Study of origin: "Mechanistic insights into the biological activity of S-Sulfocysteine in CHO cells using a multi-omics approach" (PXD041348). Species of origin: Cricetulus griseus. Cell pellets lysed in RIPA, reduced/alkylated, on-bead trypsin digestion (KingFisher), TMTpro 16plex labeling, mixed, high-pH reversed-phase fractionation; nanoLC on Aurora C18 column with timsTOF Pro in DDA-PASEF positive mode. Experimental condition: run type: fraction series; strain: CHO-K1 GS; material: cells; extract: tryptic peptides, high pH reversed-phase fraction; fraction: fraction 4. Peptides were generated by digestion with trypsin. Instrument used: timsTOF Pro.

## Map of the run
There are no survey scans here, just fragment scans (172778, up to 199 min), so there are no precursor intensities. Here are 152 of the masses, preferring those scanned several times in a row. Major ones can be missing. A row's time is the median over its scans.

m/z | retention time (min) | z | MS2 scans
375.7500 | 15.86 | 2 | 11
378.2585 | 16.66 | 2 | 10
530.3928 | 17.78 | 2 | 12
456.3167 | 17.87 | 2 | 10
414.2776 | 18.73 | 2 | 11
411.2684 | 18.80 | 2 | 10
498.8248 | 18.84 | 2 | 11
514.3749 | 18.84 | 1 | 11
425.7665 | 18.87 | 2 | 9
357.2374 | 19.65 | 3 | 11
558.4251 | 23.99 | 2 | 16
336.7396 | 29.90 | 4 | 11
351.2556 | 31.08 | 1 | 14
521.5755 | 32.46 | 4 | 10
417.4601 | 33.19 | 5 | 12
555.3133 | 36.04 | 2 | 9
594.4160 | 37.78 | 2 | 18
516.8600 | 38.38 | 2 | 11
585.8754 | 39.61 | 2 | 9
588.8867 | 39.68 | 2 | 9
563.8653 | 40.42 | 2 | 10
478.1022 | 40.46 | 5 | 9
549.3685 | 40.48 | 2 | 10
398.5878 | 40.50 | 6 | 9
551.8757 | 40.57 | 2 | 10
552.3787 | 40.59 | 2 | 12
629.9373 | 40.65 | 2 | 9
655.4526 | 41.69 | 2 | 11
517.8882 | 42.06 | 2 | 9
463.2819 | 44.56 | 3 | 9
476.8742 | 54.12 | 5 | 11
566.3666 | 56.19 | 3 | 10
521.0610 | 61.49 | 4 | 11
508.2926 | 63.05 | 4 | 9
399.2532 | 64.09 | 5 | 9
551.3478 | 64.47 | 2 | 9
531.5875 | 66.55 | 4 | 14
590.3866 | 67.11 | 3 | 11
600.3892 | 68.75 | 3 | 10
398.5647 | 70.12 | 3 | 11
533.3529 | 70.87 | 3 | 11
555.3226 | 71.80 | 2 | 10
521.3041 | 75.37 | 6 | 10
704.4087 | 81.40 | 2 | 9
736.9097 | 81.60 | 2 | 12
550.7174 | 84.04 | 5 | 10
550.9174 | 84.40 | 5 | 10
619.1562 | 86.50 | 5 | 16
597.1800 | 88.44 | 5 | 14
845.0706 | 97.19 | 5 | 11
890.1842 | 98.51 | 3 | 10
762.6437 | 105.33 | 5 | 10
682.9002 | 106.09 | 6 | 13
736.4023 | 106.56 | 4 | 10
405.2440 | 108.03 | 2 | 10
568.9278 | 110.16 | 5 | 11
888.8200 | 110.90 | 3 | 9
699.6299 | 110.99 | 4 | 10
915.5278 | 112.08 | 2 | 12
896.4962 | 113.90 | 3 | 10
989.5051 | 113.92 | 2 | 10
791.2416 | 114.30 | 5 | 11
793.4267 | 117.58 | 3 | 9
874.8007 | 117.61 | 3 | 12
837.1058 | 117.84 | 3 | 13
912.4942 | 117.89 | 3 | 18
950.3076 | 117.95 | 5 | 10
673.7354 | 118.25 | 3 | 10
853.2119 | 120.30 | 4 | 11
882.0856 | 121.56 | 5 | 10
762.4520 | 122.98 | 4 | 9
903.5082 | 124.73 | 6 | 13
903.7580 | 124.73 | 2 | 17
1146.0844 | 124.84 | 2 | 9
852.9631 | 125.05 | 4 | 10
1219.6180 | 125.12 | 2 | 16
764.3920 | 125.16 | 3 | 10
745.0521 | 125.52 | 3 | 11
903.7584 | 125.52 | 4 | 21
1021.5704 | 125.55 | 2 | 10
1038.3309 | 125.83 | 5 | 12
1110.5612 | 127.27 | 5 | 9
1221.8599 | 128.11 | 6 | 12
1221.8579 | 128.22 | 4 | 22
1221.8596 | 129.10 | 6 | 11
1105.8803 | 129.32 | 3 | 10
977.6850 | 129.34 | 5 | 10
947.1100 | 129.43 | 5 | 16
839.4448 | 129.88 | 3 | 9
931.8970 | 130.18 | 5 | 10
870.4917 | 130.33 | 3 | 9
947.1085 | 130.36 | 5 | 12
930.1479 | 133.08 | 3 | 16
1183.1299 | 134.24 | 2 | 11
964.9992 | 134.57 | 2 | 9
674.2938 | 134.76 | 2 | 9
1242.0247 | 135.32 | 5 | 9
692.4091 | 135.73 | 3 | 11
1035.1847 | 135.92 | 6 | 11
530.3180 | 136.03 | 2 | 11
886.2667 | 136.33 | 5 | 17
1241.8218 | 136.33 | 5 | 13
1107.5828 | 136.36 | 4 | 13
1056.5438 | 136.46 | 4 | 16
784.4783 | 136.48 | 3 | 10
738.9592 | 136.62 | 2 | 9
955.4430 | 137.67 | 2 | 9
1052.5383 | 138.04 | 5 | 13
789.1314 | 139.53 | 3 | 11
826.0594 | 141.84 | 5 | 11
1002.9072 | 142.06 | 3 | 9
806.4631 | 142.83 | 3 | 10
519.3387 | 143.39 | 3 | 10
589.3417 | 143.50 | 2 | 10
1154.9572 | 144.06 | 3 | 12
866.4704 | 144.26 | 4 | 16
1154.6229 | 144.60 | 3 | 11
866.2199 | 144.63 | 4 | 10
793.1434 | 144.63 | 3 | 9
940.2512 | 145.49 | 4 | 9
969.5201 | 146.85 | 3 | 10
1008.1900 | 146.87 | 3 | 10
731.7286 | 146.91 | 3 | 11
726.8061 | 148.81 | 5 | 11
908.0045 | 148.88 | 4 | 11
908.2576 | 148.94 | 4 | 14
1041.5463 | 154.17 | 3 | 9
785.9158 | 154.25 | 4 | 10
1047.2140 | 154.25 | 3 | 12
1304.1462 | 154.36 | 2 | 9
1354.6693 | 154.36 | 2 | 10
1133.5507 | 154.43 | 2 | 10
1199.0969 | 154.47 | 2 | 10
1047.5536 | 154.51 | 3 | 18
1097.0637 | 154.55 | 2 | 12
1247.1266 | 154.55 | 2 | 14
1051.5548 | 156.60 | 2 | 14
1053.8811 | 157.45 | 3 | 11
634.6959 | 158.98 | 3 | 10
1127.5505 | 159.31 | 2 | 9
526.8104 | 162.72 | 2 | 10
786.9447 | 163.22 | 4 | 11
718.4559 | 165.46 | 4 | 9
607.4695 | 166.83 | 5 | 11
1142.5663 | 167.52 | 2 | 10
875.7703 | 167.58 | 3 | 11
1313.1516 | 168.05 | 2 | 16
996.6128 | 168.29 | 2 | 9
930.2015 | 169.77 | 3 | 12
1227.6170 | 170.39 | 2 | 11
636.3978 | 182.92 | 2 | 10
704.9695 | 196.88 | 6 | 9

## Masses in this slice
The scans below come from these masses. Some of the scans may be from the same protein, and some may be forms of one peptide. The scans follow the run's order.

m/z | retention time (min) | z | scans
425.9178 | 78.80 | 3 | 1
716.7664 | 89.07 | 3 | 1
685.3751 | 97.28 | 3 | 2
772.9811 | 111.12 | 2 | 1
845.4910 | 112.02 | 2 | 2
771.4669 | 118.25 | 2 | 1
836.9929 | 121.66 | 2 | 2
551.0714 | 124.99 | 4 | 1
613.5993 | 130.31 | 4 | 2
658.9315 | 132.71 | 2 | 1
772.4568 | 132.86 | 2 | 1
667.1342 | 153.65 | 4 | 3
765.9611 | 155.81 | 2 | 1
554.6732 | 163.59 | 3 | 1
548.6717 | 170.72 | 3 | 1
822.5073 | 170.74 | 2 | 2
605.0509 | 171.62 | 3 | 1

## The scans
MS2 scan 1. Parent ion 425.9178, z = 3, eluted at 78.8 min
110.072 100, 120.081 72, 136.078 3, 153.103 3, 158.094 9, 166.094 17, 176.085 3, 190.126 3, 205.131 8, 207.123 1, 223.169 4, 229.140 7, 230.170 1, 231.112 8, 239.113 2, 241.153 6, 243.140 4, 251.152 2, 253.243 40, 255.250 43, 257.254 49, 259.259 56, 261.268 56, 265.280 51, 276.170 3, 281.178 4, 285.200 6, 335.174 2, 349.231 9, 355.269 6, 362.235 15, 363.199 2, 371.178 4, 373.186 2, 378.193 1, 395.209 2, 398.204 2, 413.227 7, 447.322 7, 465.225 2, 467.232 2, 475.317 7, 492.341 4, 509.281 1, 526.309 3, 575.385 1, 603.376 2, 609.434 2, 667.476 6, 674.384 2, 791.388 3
Likeliest peptide: [TMTpro]-GLQFLHTR, 0.90
Protein: non-specific serine/threonine protein kinase (Wnk1, A0A9J7JQZ1)
Annotation:
110.072: H immonium
120.081: F immonium
158.094: y_1-NH3+
276.170: y_2+
362.235: b_1+
395.209: y_3-H2O+
413.227: y_3+
447.322: a_2+
475.317: b_2+
509.281: y_4-NH3+
526.309: y_4+
575.385: a_3+
603.376: b_3+

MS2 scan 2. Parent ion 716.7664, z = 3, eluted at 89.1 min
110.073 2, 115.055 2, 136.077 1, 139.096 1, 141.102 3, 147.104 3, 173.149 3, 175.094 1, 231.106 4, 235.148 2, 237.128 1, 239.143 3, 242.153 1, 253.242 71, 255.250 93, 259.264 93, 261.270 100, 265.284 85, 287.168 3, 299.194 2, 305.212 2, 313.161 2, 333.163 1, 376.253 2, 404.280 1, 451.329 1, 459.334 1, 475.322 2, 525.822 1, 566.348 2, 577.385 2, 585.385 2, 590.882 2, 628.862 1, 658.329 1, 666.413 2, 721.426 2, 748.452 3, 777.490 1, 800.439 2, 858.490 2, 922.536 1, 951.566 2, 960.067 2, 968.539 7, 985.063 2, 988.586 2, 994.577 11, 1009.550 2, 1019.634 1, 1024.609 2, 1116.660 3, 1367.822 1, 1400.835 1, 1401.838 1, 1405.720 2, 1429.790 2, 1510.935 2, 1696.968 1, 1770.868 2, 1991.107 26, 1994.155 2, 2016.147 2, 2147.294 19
Likeliest peptide: [TMTpro]-VTSGVK[TMTpro]PASFDK[TMTpro], 0.90
Protein: non-specific serine/threonine protein kinase (Wnk1, A0A9J7JQZ1)
Annotation:
305.212: whole tag
404.280: b_1+
566.348: y_2+
590.882: b_6++
666.413: b_8-NH3++
748.452: b_5+
800.439: y_4+
968.539: y_6+
1400.835: y_7+
1401.838: y_7+ 13C

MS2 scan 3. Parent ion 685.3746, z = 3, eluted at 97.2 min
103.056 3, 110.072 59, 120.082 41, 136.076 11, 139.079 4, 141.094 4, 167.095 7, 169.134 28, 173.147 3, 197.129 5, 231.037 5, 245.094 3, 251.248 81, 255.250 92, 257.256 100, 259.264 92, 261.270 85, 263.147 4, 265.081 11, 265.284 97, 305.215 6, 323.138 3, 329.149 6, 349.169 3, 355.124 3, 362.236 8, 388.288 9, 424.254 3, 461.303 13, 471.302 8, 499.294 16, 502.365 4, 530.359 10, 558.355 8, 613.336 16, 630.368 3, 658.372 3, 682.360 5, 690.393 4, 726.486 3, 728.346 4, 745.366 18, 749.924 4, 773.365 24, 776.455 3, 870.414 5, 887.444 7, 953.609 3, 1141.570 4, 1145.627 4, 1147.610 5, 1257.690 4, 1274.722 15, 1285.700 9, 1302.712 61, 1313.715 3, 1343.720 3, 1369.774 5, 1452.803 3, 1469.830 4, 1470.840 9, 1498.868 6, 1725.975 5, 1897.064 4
Likeliest peptide: [TMTpro]-GHNC[Carbamidomethyl]PK[TMTpro]PVLNFY, 0.99
Protein: Probable ATP-dependent RNA helicase DDX5 (Ddx5, G3HCT4)
Annotation:
110.072: H immonium
120.082: F immonium
136.076: Y immonium
305.215: whole tag
329.149: y_2+
362.236: b_1+
424.254: internal PVLN
471.302: a_2+
499.294: b_2+
613.336: b_3+
690.393: internal C[Carbamidomethyl]PK[TMTpro]
726.486: internal PK[TMTpro]PV
749.924: b_8++
773.365: b_4+
870.414: b_5+
953.609: internal PK[TMTpro]PVLN
1274.722: a_6+
1285.700: b_6-NH3+
1302.712: b_6+
1725.975: b_10+

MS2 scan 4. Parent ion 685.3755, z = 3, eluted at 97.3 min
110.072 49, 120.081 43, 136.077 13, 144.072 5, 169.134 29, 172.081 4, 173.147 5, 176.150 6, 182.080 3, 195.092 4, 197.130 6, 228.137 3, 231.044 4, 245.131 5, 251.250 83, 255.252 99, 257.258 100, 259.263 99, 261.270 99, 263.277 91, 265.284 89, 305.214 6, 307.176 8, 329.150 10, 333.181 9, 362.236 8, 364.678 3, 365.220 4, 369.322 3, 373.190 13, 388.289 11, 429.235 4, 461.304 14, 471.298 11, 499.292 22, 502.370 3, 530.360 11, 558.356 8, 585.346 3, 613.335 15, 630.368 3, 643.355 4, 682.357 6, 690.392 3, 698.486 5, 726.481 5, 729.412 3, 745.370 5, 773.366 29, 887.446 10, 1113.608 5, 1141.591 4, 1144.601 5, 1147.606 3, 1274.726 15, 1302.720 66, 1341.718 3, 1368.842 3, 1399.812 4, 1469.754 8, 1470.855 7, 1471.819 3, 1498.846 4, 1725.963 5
The same precursor as scan 3 and at about the same time. Recurring here: scan 3's b_1+, b_2+, b_3+, b_4+, b_6+, b_10+ and y_2+.
Likeliest peptide: [TMTpro]-GHNC[Carbamidomethyl]PK[TMTpro]PVLNFY, 0.99
Protein: Probable ATP-dependent RNA helicase DDX5 (Ddx5, G3HCT4)
Annotation:
110.072: H immonium
120.081: F immonium
136.077: Y immonium
182.080: y_1+
305.214: whole tag
307.176: b_3++
329.150: y_2+
362.236: b_1+
471.298: a_2+
499.292: b_2+
585.346: a_3+
613.335: b_3+
643.355: b_6-NH3++
690.392: internal C[Carbamidomethyl]PK[TMTpro]
726.481: internal PK[TMTpro]PV
745.370: a_4+
773.366: b_4+
1274.726: a_6+
1302.720: b_6+
1470.855: a_8+
1498.846: b_8+
1725.963: b_10+

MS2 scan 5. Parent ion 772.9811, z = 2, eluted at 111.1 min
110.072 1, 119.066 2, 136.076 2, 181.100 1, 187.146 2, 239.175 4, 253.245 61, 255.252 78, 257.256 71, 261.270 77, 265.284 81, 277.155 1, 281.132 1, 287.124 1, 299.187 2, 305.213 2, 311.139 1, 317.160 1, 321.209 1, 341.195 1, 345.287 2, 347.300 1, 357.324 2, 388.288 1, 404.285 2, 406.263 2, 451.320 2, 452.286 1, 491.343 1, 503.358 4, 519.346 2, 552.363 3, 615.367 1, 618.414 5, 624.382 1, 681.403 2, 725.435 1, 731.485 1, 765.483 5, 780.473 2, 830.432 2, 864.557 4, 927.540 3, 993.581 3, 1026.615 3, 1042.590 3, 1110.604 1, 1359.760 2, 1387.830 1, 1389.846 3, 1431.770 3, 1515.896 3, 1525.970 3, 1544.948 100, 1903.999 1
Likeliest peptide: [TMTpro]-TIVFVETK[TMTpro], 0.45; alternatively [TMTpro]-TLVFVETK[TMTpro], 0.45
Protein: Probable ATP-dependent RNA helicase DDX5 (Ddx5, G3HCT4)
Annotation for the first candidate:
305.213: whole tag
406.263: b_1+
451.320: y_1+
491.343: a_2+
519.346: b_2+
552.363: y_2+
618.414: b_3+
681.403: y_3+
765.483: b_4+
780.473: y_4+
864.557: b_5+
927.540: y_5+
993.581: b_6+
1026.615: y_6+
1544.948: p+

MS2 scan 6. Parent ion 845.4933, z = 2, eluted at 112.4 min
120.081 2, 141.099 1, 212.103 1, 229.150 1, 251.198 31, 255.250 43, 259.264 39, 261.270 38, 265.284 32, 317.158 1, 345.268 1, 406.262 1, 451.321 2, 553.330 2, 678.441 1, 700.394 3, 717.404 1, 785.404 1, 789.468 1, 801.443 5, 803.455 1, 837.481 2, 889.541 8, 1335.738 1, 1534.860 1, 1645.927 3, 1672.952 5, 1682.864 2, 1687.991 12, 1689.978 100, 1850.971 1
Likeliest peptide: [TMTpro]-TFFTPNNIK[TMTpro], 0.80
Protein: Probable ATP-dependent RNA helicase DDX5 (Ddx5, G3HCT4), if the peptide is right
Annotation:
120.081: F immonium
406.262: b_1+
451.321: y_1+
553.330: b_2+
678.441: y_3+
700.394: b_3+
801.443: b_4+
889.541: y_5+
1689.978: p+

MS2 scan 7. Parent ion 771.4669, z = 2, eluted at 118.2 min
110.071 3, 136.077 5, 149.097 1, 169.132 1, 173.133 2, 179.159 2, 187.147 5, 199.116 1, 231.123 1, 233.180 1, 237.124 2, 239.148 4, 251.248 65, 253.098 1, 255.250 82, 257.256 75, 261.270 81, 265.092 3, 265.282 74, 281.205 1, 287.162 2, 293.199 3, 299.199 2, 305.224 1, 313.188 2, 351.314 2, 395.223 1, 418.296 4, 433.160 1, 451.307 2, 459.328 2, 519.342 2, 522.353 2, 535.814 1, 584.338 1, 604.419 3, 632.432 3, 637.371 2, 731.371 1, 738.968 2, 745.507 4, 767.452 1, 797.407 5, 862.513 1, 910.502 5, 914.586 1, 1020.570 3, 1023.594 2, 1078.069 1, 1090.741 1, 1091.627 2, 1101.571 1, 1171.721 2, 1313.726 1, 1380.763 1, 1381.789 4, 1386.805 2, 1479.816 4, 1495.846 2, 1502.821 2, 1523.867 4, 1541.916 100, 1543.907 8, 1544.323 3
Likeliest peptide: [TMTpro]-LTLLC[Carbamidomethyl]DAK[TMTpro], 0.90
Protein: Elongator complex protein 6 (I79_011290, G3HKR1)
Annotation:
418.296: b_1+
519.342: b_2+
522.353: y_2+
632.432: b_3+
745.507: b_4+
797.407: y_4+
910.502: y_5+
1020.570: b_6+
1023.594: y_6+
1091.627: b_7+
1541.916: p+

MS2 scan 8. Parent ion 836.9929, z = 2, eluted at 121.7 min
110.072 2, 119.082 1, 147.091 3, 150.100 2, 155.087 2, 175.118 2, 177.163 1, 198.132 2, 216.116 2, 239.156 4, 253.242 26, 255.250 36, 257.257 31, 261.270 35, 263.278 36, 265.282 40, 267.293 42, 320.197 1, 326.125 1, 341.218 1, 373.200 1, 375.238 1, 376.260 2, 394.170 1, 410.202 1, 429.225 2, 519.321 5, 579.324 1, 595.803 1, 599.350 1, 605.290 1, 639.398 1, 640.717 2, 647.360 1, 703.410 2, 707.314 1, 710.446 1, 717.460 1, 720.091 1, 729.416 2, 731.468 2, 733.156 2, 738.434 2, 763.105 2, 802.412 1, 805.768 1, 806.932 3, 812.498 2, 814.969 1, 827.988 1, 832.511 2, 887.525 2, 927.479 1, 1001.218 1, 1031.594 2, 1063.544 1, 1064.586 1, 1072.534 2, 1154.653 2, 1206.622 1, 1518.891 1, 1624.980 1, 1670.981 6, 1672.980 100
Likeliest peptide: [TMTpro]-VDLVTMATSK[TMTpro], 0.70
Protein: Glutamine-dependent NAD(+) synthetase (Nadsyn1, G3HQ62), if the peptide is right
Annotation:
639.398: y_3+
710.446: y_4+
731.468: b_4+
827.988: p-H2O++
832.511: b_5+
1672.980: p+

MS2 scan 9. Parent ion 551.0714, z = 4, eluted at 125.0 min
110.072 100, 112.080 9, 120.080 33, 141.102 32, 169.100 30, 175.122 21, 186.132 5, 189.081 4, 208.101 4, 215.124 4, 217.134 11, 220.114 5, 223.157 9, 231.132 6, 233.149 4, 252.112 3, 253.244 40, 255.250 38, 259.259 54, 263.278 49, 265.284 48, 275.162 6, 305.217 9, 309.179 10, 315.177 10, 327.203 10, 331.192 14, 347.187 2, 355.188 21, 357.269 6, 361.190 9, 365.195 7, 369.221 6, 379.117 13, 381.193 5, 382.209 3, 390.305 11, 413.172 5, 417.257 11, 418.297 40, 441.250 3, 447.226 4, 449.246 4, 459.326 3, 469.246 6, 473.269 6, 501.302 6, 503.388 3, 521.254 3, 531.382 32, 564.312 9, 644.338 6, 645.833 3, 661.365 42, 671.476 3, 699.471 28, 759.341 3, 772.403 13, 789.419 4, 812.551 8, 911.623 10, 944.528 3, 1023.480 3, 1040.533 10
Likeliest peptide: [TMTpro]-LLPAIVHINHQPFLER, 0.90
Protein: Probable ATP-dependent RNA helicase DDX5 (Ddx5, G3HCT4)
Annotation:
110.072: H immonium
120.080: F immonium
175.122: y_1+
331.192: y_5++
365.195: internal HIN
390.305: a_1+
418.297: b_1+
503.388: a_2+
531.382: b_2+
564.312: y_4+
644.338: y_5-NH3+
645.833: y_10++
661.365: y_5+
671.476: a_4+
699.471: b_4+
772.403: y_6-NH3+
789.419: y_6+
812.551: b_5+
911.623: b_6+
1040.533: y_8+

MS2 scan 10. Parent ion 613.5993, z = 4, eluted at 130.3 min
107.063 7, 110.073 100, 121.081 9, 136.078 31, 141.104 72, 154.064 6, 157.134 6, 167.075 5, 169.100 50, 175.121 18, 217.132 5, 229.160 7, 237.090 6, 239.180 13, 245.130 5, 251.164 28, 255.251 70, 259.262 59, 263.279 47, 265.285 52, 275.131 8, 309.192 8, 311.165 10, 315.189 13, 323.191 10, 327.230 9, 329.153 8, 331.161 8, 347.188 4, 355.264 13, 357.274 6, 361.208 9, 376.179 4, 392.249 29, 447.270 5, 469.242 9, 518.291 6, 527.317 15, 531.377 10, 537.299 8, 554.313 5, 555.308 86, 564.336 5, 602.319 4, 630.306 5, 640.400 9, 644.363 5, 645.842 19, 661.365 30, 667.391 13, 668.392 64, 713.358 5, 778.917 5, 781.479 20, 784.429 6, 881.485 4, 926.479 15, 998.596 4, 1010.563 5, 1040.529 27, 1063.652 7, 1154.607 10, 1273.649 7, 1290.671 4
Against scan 9, the neutral mass is about 250.11 Da heavier. The peaks in common include that scan's y_1+, y_5+, y_8+ and y_10++. Shifted by that mass: scan 9's b_2+ to 781.479 (b_4+ here).
Likeliest peptide: [TMTpro]-SYLLPAIVHINHQPFLER, 0.99
Protein: Probable ATP-dependent RNA helicase DDX5 (Ddx5, G3HCT4)
Annotation:
110.073: H immonium
136.078: Y immonium
175.121: y_1+
217.132: internal PF-CO
245.130: internal PF
392.249: b_1+
527.317: a_2+
537.299: b_2-H2O+
555.308: b_2+
640.400: a_3+
645.842: y_10++
661.365: y_5+
668.392: b_3+
778.917: y_13-NH3++
781.479: b_4+
926.479: y_7+
1040.529: y_8+
1273.649: y_10-NH3+
1290.671: y_10+

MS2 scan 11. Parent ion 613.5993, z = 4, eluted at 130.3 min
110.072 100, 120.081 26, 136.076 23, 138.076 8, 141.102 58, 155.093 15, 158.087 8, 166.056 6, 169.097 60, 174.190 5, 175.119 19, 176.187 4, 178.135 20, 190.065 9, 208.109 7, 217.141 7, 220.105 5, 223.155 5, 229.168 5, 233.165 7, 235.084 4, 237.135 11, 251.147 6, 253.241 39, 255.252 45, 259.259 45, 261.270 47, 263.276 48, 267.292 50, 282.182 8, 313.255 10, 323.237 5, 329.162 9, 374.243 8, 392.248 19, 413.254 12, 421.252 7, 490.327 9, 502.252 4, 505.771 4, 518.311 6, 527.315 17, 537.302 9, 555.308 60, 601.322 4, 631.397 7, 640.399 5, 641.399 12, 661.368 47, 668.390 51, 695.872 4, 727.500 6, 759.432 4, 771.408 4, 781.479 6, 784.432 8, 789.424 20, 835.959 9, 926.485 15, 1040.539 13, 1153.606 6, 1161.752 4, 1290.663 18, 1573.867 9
Same precursor as scan 10 and at about the same time. Recurring here: that scan's b_2+, b_3+, b_4+, y_1+, y_5+, y_7+, y_8+ and y_10+.
Likeliest peptide: [TMTpro]-SYLLPAIVHINHQPFLER, 0.99
Protein: Probable ATP-dependent RNA helicase DDX5 (Ddx5, G3HCT4)
Annotation:
110.072: H immonium
120.081: F immonium
136.076: Y immonium
141.102: internal PA-CO
169.097: internal PA
175.119: y_1+
237.135: internal VH
282.182: internal LPA
392.248: b_1+
502.252: internal HINH
518.311: internal PAIVH
527.315: a_2+
537.302: b_2-H2O+
555.308: b_2+
631.397: internal PAIVHI
640.399: a_3+
661.368: y_5+
668.390: b_3+
771.408: y_6-H2O+
781.479: b_4+
789.424: y_6+
835.959: y_14++
926.485: y_7+
1040.539: y_8+
1153.606: y_9+
1290.663: y_10+
1573.867: y_13+

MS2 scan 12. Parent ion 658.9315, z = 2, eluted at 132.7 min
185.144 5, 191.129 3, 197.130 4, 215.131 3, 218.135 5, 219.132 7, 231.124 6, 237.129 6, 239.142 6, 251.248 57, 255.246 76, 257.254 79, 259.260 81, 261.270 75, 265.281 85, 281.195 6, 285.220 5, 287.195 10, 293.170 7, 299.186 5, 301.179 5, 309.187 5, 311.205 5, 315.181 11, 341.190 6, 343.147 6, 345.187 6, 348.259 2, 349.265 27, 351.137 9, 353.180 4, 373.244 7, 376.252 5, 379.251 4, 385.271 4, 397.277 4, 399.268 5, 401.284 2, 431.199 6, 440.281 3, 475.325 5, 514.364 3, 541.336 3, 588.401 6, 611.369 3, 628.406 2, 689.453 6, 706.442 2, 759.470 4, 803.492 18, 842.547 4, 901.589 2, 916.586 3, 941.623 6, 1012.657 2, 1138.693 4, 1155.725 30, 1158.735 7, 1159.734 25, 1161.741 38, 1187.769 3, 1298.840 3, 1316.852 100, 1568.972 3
Likeliest peptide: [TMTpro]-AVLTNILLR, 0.90
Protein: Actin filament-associated protein 1 (Afap1, A0A8C2MWP3)
Annotation:
348.259: a_1+
376.252: b_1+
401.284: y_3+
475.325: b_2+
514.364: y_4+
588.401: b_3+
628.406: y_5+
689.453: b_4+
803.492: b_5+
842.547: y_7+
916.586: b_6+
941.623: y_8+
1316.852: p+

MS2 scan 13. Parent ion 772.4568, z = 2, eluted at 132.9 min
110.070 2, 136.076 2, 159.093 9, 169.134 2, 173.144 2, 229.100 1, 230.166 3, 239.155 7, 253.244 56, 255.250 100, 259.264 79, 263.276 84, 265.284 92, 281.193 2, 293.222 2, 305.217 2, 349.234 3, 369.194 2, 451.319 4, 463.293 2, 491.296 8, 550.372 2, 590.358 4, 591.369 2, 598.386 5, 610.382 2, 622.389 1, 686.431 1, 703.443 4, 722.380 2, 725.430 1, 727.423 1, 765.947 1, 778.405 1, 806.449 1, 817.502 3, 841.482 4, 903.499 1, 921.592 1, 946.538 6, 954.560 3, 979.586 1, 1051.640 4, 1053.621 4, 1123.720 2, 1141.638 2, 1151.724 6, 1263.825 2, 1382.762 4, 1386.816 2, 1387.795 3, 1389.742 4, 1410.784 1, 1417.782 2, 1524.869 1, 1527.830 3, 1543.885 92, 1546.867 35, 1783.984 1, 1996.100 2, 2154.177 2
Likeliest peptide: [TMTpro]-WVLNEFK[TMTpro], 0.90
Protein: Probable ATP-dependent RNA helicase DDX5 (Ddx5, G3HCT4)
Annotation:
159.093: W immonium
451.319: y_1+
463.293: a_1+
491.296: b_1+
590.358: b_2+
598.386: y_2+
703.443: b_3+
727.423: y_3+
817.502: b_4+
841.482: y_4+
946.538: b_5+
954.560: y_5+
1053.621: y_6+

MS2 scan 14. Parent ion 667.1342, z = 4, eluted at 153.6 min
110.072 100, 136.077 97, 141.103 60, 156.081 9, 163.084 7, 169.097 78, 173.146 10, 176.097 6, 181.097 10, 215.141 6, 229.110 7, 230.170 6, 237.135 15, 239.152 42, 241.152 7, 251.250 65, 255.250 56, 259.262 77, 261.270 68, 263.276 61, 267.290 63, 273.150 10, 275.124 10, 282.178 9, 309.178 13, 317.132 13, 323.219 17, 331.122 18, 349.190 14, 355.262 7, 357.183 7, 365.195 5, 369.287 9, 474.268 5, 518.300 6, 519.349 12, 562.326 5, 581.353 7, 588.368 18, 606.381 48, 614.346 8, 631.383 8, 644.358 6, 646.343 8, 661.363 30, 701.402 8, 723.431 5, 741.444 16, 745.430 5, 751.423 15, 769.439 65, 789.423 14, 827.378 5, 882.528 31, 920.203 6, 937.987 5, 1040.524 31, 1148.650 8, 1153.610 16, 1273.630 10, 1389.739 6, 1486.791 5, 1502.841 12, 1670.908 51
Relative to scan 10, this peptide measures about 214.14 Da heavier. The peaks in common include that scan's y_5+ and y_8+. Shifted by that mass: that scan's b_1+ to 606.381 (b_3+ here), b_2+ to 769.439 (b_4+ here), b_3+ to 882.528 (b_5+ here).
Likeliest peptide: [TMTpro]-TLSYLLPAIVHINHQPFLER, 0.99
Protein: Probable ATP-dependent RNA helicase DDX5 (Ddx5, G3HCT4)
Annotation:
110.072: H immonium
136.077: Y immonium
282.178: internal LPA
365.195: internal HIN
519.349: b_2+
588.368: b_3-H2O+
606.381: b_3+
661.363: y_5+
701.402: b_16+++
741.444: a_4+
751.423: b_4-H2O+
769.439: b_4+
789.423: y_6+
882.528: b_5+
1040.524: y_8+
1153.610: y_9+
1273.630: y_10-NH3+
1389.739: y_11+
1502.841: y_12+
1670.908: y_14+

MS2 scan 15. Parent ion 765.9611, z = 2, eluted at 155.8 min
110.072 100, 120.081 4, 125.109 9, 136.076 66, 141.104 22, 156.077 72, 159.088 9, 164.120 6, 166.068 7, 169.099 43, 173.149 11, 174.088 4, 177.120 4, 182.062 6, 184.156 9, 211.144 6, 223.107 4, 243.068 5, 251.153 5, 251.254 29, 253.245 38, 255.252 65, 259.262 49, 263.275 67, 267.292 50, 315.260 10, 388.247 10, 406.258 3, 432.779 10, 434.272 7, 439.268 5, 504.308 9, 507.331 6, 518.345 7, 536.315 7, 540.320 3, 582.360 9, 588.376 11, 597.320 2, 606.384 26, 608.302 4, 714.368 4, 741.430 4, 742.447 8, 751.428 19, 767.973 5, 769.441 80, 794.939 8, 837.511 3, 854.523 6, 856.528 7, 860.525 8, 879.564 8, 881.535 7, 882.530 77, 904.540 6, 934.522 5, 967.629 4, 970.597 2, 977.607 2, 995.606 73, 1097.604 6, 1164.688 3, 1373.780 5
Against scan 14, the neutral mass is about 1134.60 Da lighter. Recurring here: that scan's b_3+, b_4+ and b_5+. Shifted by that mass: scan 14's y_14+ to 536.315 (y_5+ here).
Likeliest peptide: [TMTpro]-TLSYLLPAIVH, 0.99
Protein: Probable ATP-dependent RNA helicase DDX5 (Ddx5, G3HCT4)
Annotation:
110.072: H immonium
136.076: Y immonium
141.104: internal PA-CO
156.077: y_1+
169.099: internal PA
211.144: internal LP
406.258: b_1+
439.268: y_4+
536.315: y_5+
588.376: b_3-H2O+
606.384: b_3+
751.428: b_4-H2O+
769.441: b_4+
882.530: b_5+
977.607: b_6-H2O+
995.606: b_6+

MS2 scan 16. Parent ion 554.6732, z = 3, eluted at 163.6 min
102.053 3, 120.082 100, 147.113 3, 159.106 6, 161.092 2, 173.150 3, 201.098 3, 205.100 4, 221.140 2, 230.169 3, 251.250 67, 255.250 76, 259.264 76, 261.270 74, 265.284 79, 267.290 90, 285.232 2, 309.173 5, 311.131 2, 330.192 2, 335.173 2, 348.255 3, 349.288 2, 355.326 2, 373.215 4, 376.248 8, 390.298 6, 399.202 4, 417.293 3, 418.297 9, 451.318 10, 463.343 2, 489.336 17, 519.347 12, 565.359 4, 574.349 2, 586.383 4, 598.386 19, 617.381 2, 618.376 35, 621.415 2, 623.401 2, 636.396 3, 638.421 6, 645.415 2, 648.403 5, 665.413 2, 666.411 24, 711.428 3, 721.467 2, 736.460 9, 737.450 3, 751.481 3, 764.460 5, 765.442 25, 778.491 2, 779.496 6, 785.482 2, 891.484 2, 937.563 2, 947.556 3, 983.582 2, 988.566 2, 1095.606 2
Likeliest peptide: [TMTpro]-AIEFLSVFK[TMTpro], 0.99
Protein: tRNA (guanine(37)-N1)-methyltransferase (Trmt5, A0A8C2QKM2)
Annotation:
102.053: E immonium
120.082: F immonium
348.255: a_1+
376.248: b_1+
451.318: y_1+
489.336: b_2+
598.386: y_2+
618.376: b_3+
737.450: a_4+
765.442: b_4+
947.556: b_6-H2O+

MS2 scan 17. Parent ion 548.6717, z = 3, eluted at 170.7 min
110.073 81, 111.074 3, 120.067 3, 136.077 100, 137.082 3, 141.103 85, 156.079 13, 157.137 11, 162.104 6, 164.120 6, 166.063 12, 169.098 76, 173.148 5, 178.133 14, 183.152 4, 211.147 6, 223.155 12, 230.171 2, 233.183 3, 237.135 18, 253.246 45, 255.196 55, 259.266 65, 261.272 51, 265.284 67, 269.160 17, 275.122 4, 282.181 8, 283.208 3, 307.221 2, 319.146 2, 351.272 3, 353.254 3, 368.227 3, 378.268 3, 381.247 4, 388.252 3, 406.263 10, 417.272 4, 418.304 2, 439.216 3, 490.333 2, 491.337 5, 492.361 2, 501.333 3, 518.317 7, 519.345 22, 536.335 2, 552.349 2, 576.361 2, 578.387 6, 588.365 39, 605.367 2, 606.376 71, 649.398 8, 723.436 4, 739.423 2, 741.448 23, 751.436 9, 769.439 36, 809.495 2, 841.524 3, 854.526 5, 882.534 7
Against scan 15, this peptide measures about 113.09 Da heavier. Shared peaks include scan 15's b_1+, b_3+ and b_4+. Shifted by that mass: that scan's y_1+ to 269.160 (y_2+ here), y_4+ to 552.349 (y_5+ here), y_5+ to 649.398 (y_6+ here).
Likeliest peptide: [TMTpro]-TLSYLLPAIVHI, 0.99
Protein: Probable ATP-dependent RNA helicase DDX5 (Ddx5, G3HCT4)
Annotation:
110.073: H immonium
136.077: Y immonium
137.082: Y immonium 13C
269.160: y_2+
282.181: internal LPA
368.227: y_3+
378.268: a_1+
381.247: internal PAIV
406.263: b_1+
501.333: b_2-H2O+
519.345: b_2+
552.349: y_5+
578.387: a_3+
588.365: b_3-H2O+
606.376: b_3+
649.398: y_6+
741.448: a_4+
751.436: b_4-H2O+
769.439: b_4+

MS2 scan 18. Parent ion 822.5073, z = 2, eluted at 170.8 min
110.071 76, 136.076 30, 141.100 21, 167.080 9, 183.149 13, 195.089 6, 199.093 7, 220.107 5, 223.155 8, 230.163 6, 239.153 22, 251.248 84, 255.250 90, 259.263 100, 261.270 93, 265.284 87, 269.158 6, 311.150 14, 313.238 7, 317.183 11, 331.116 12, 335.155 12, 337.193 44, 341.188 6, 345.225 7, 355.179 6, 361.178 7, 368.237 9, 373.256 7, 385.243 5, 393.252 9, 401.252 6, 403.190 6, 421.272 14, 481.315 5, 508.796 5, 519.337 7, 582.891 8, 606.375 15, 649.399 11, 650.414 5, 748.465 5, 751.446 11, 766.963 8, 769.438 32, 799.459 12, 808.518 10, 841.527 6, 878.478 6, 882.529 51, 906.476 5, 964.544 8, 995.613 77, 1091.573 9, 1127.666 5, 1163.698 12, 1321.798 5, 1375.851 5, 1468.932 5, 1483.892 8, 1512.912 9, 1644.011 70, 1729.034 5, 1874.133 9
Same neutral mass as scan 17, at another charge and at about the same time. Recurring here: that scan's b_2+, b_3+, b_4+, y_2+ and y_6+.
Likeliest peptide: [TMTpro]-TLSYLLPAIVHI, 0.99
Protein: Probable ATP-dependent RNA helicase DDX5 (Ddx5, G3HCT4)
Annotation:
110.071: H immonium
136.076: Y immonium
269.158: y_2+
481.315: y_4+
519.337: b_2+
606.375: b_3+
649.399: y_6+
751.446: b_4-H2O+
769.438: b_4+
882.529: b_5+
995.613: b_6+
1163.698: b_8+
1375.851: b_10+
1512.912: b_11+
1644.011: p+

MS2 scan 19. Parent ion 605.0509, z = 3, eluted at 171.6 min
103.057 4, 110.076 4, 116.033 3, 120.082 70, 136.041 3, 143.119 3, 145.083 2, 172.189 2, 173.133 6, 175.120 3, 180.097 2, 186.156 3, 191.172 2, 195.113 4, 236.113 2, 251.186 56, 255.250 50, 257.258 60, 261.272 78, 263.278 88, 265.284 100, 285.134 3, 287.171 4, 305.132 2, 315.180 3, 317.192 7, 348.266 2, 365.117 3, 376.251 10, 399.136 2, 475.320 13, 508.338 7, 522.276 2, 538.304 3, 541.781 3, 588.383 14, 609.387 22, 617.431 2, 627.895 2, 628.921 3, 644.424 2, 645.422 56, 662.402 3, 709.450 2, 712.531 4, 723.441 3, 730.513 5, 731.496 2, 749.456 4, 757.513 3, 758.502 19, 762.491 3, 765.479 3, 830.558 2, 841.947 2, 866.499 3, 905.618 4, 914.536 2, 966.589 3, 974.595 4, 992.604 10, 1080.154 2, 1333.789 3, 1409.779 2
Likeliest peptide: [TMTpro]-AVLGIFSLVTGK[TMTpro], 0.99
Protein: Glutamine-dependent NAD(+) synthetase (Nadsyn1, G3HQ62)
Annotation:
120.082: F immonium
376.251: b_1+
475.320: b_2+
508.338: y_2+
609.387: y_3+
617.431: a_4+
645.422: b_4+
730.513: a_5+
758.502: b_5+
974.595: b_7-H2O+
992.604: b_7+

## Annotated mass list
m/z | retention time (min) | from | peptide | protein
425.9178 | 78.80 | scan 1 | [TMTpro]-GLQFLHTR | Wnk1
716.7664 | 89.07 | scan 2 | [TMTpro]-VTSGVK[TMTpro]PASFDK[TMTpro] | Wnk1
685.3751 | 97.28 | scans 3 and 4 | [TMTpro]-GHNC[Carbamidomethyl]PK[TMTpro]PVLNFY | Ddx5
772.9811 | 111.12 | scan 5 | [TMTpro]-TIVFVETK[TMTpro] (I or L uncertain) | Ddx5
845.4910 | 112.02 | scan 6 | [TMTpro]-TFFTPNNIK[TMTpro] (uncertain) | Ddx5, if the peptide is right
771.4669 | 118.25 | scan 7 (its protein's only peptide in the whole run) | [TMTpro]-LTLLC[Carbamidomethyl]DAK[TMTpro] | Elongator complex protein 6 (G3HKR1) (rests on one peptide)
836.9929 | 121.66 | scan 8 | [TMTpro]-VDLVTMATSK[TMTpro] (uncertain) | Nadsyn1, if the peptide is right
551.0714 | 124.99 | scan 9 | [TMTpro]-LLPAIVHINHQPFLER | Ddx5
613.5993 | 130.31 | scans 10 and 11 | [TMTpro]-SYLLPAIVHINHQPFLER | Ddx5
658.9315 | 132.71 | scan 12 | [TMTpro]-AVLTNILLR | Afap1
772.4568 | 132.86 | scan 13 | [TMTpro]-WVLNEFK[TMTpro] | Ddx5
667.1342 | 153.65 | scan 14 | [TMTpro]-TLSYLLPAIVHINHQPFLER | Ddx5
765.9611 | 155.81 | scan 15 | [TMTpro]-TLSYLLPAIVH | Ddx5
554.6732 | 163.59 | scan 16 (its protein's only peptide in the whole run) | [TMTpro]-AIEFLSVFK[TMTpro] | Trmt5 (rests on one peptide)
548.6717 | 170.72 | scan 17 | [TMTpro]-TLSYLLPAIVHI | Ddx5
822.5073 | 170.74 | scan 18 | [TMTpro]-TLSYLLPAIVHI | Ddx5
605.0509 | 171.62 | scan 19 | [TMTpro]-AVLGIFSLVTGK[TMTpro] | Nadsyn1

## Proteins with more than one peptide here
- Scans 1 and 2: 2 peptides of non-specific serine/threonine protein kinase (Wnk1, A0A9J7JQZ1). These scans cover residues 331-338 and 432-443 of its 2784 residues.
- Scans 3, 4, 5, 9, 10, 11, 13, 14, 15, 17 and 18: 8 peptides of Probable ATP-dependent RNA helicase DDX5 (Ddx5, G3HCT4). These scans cover residues 86-97, 145-164, 344-351 and 382-388 of its 615 residues. Scan 6 may belong here too.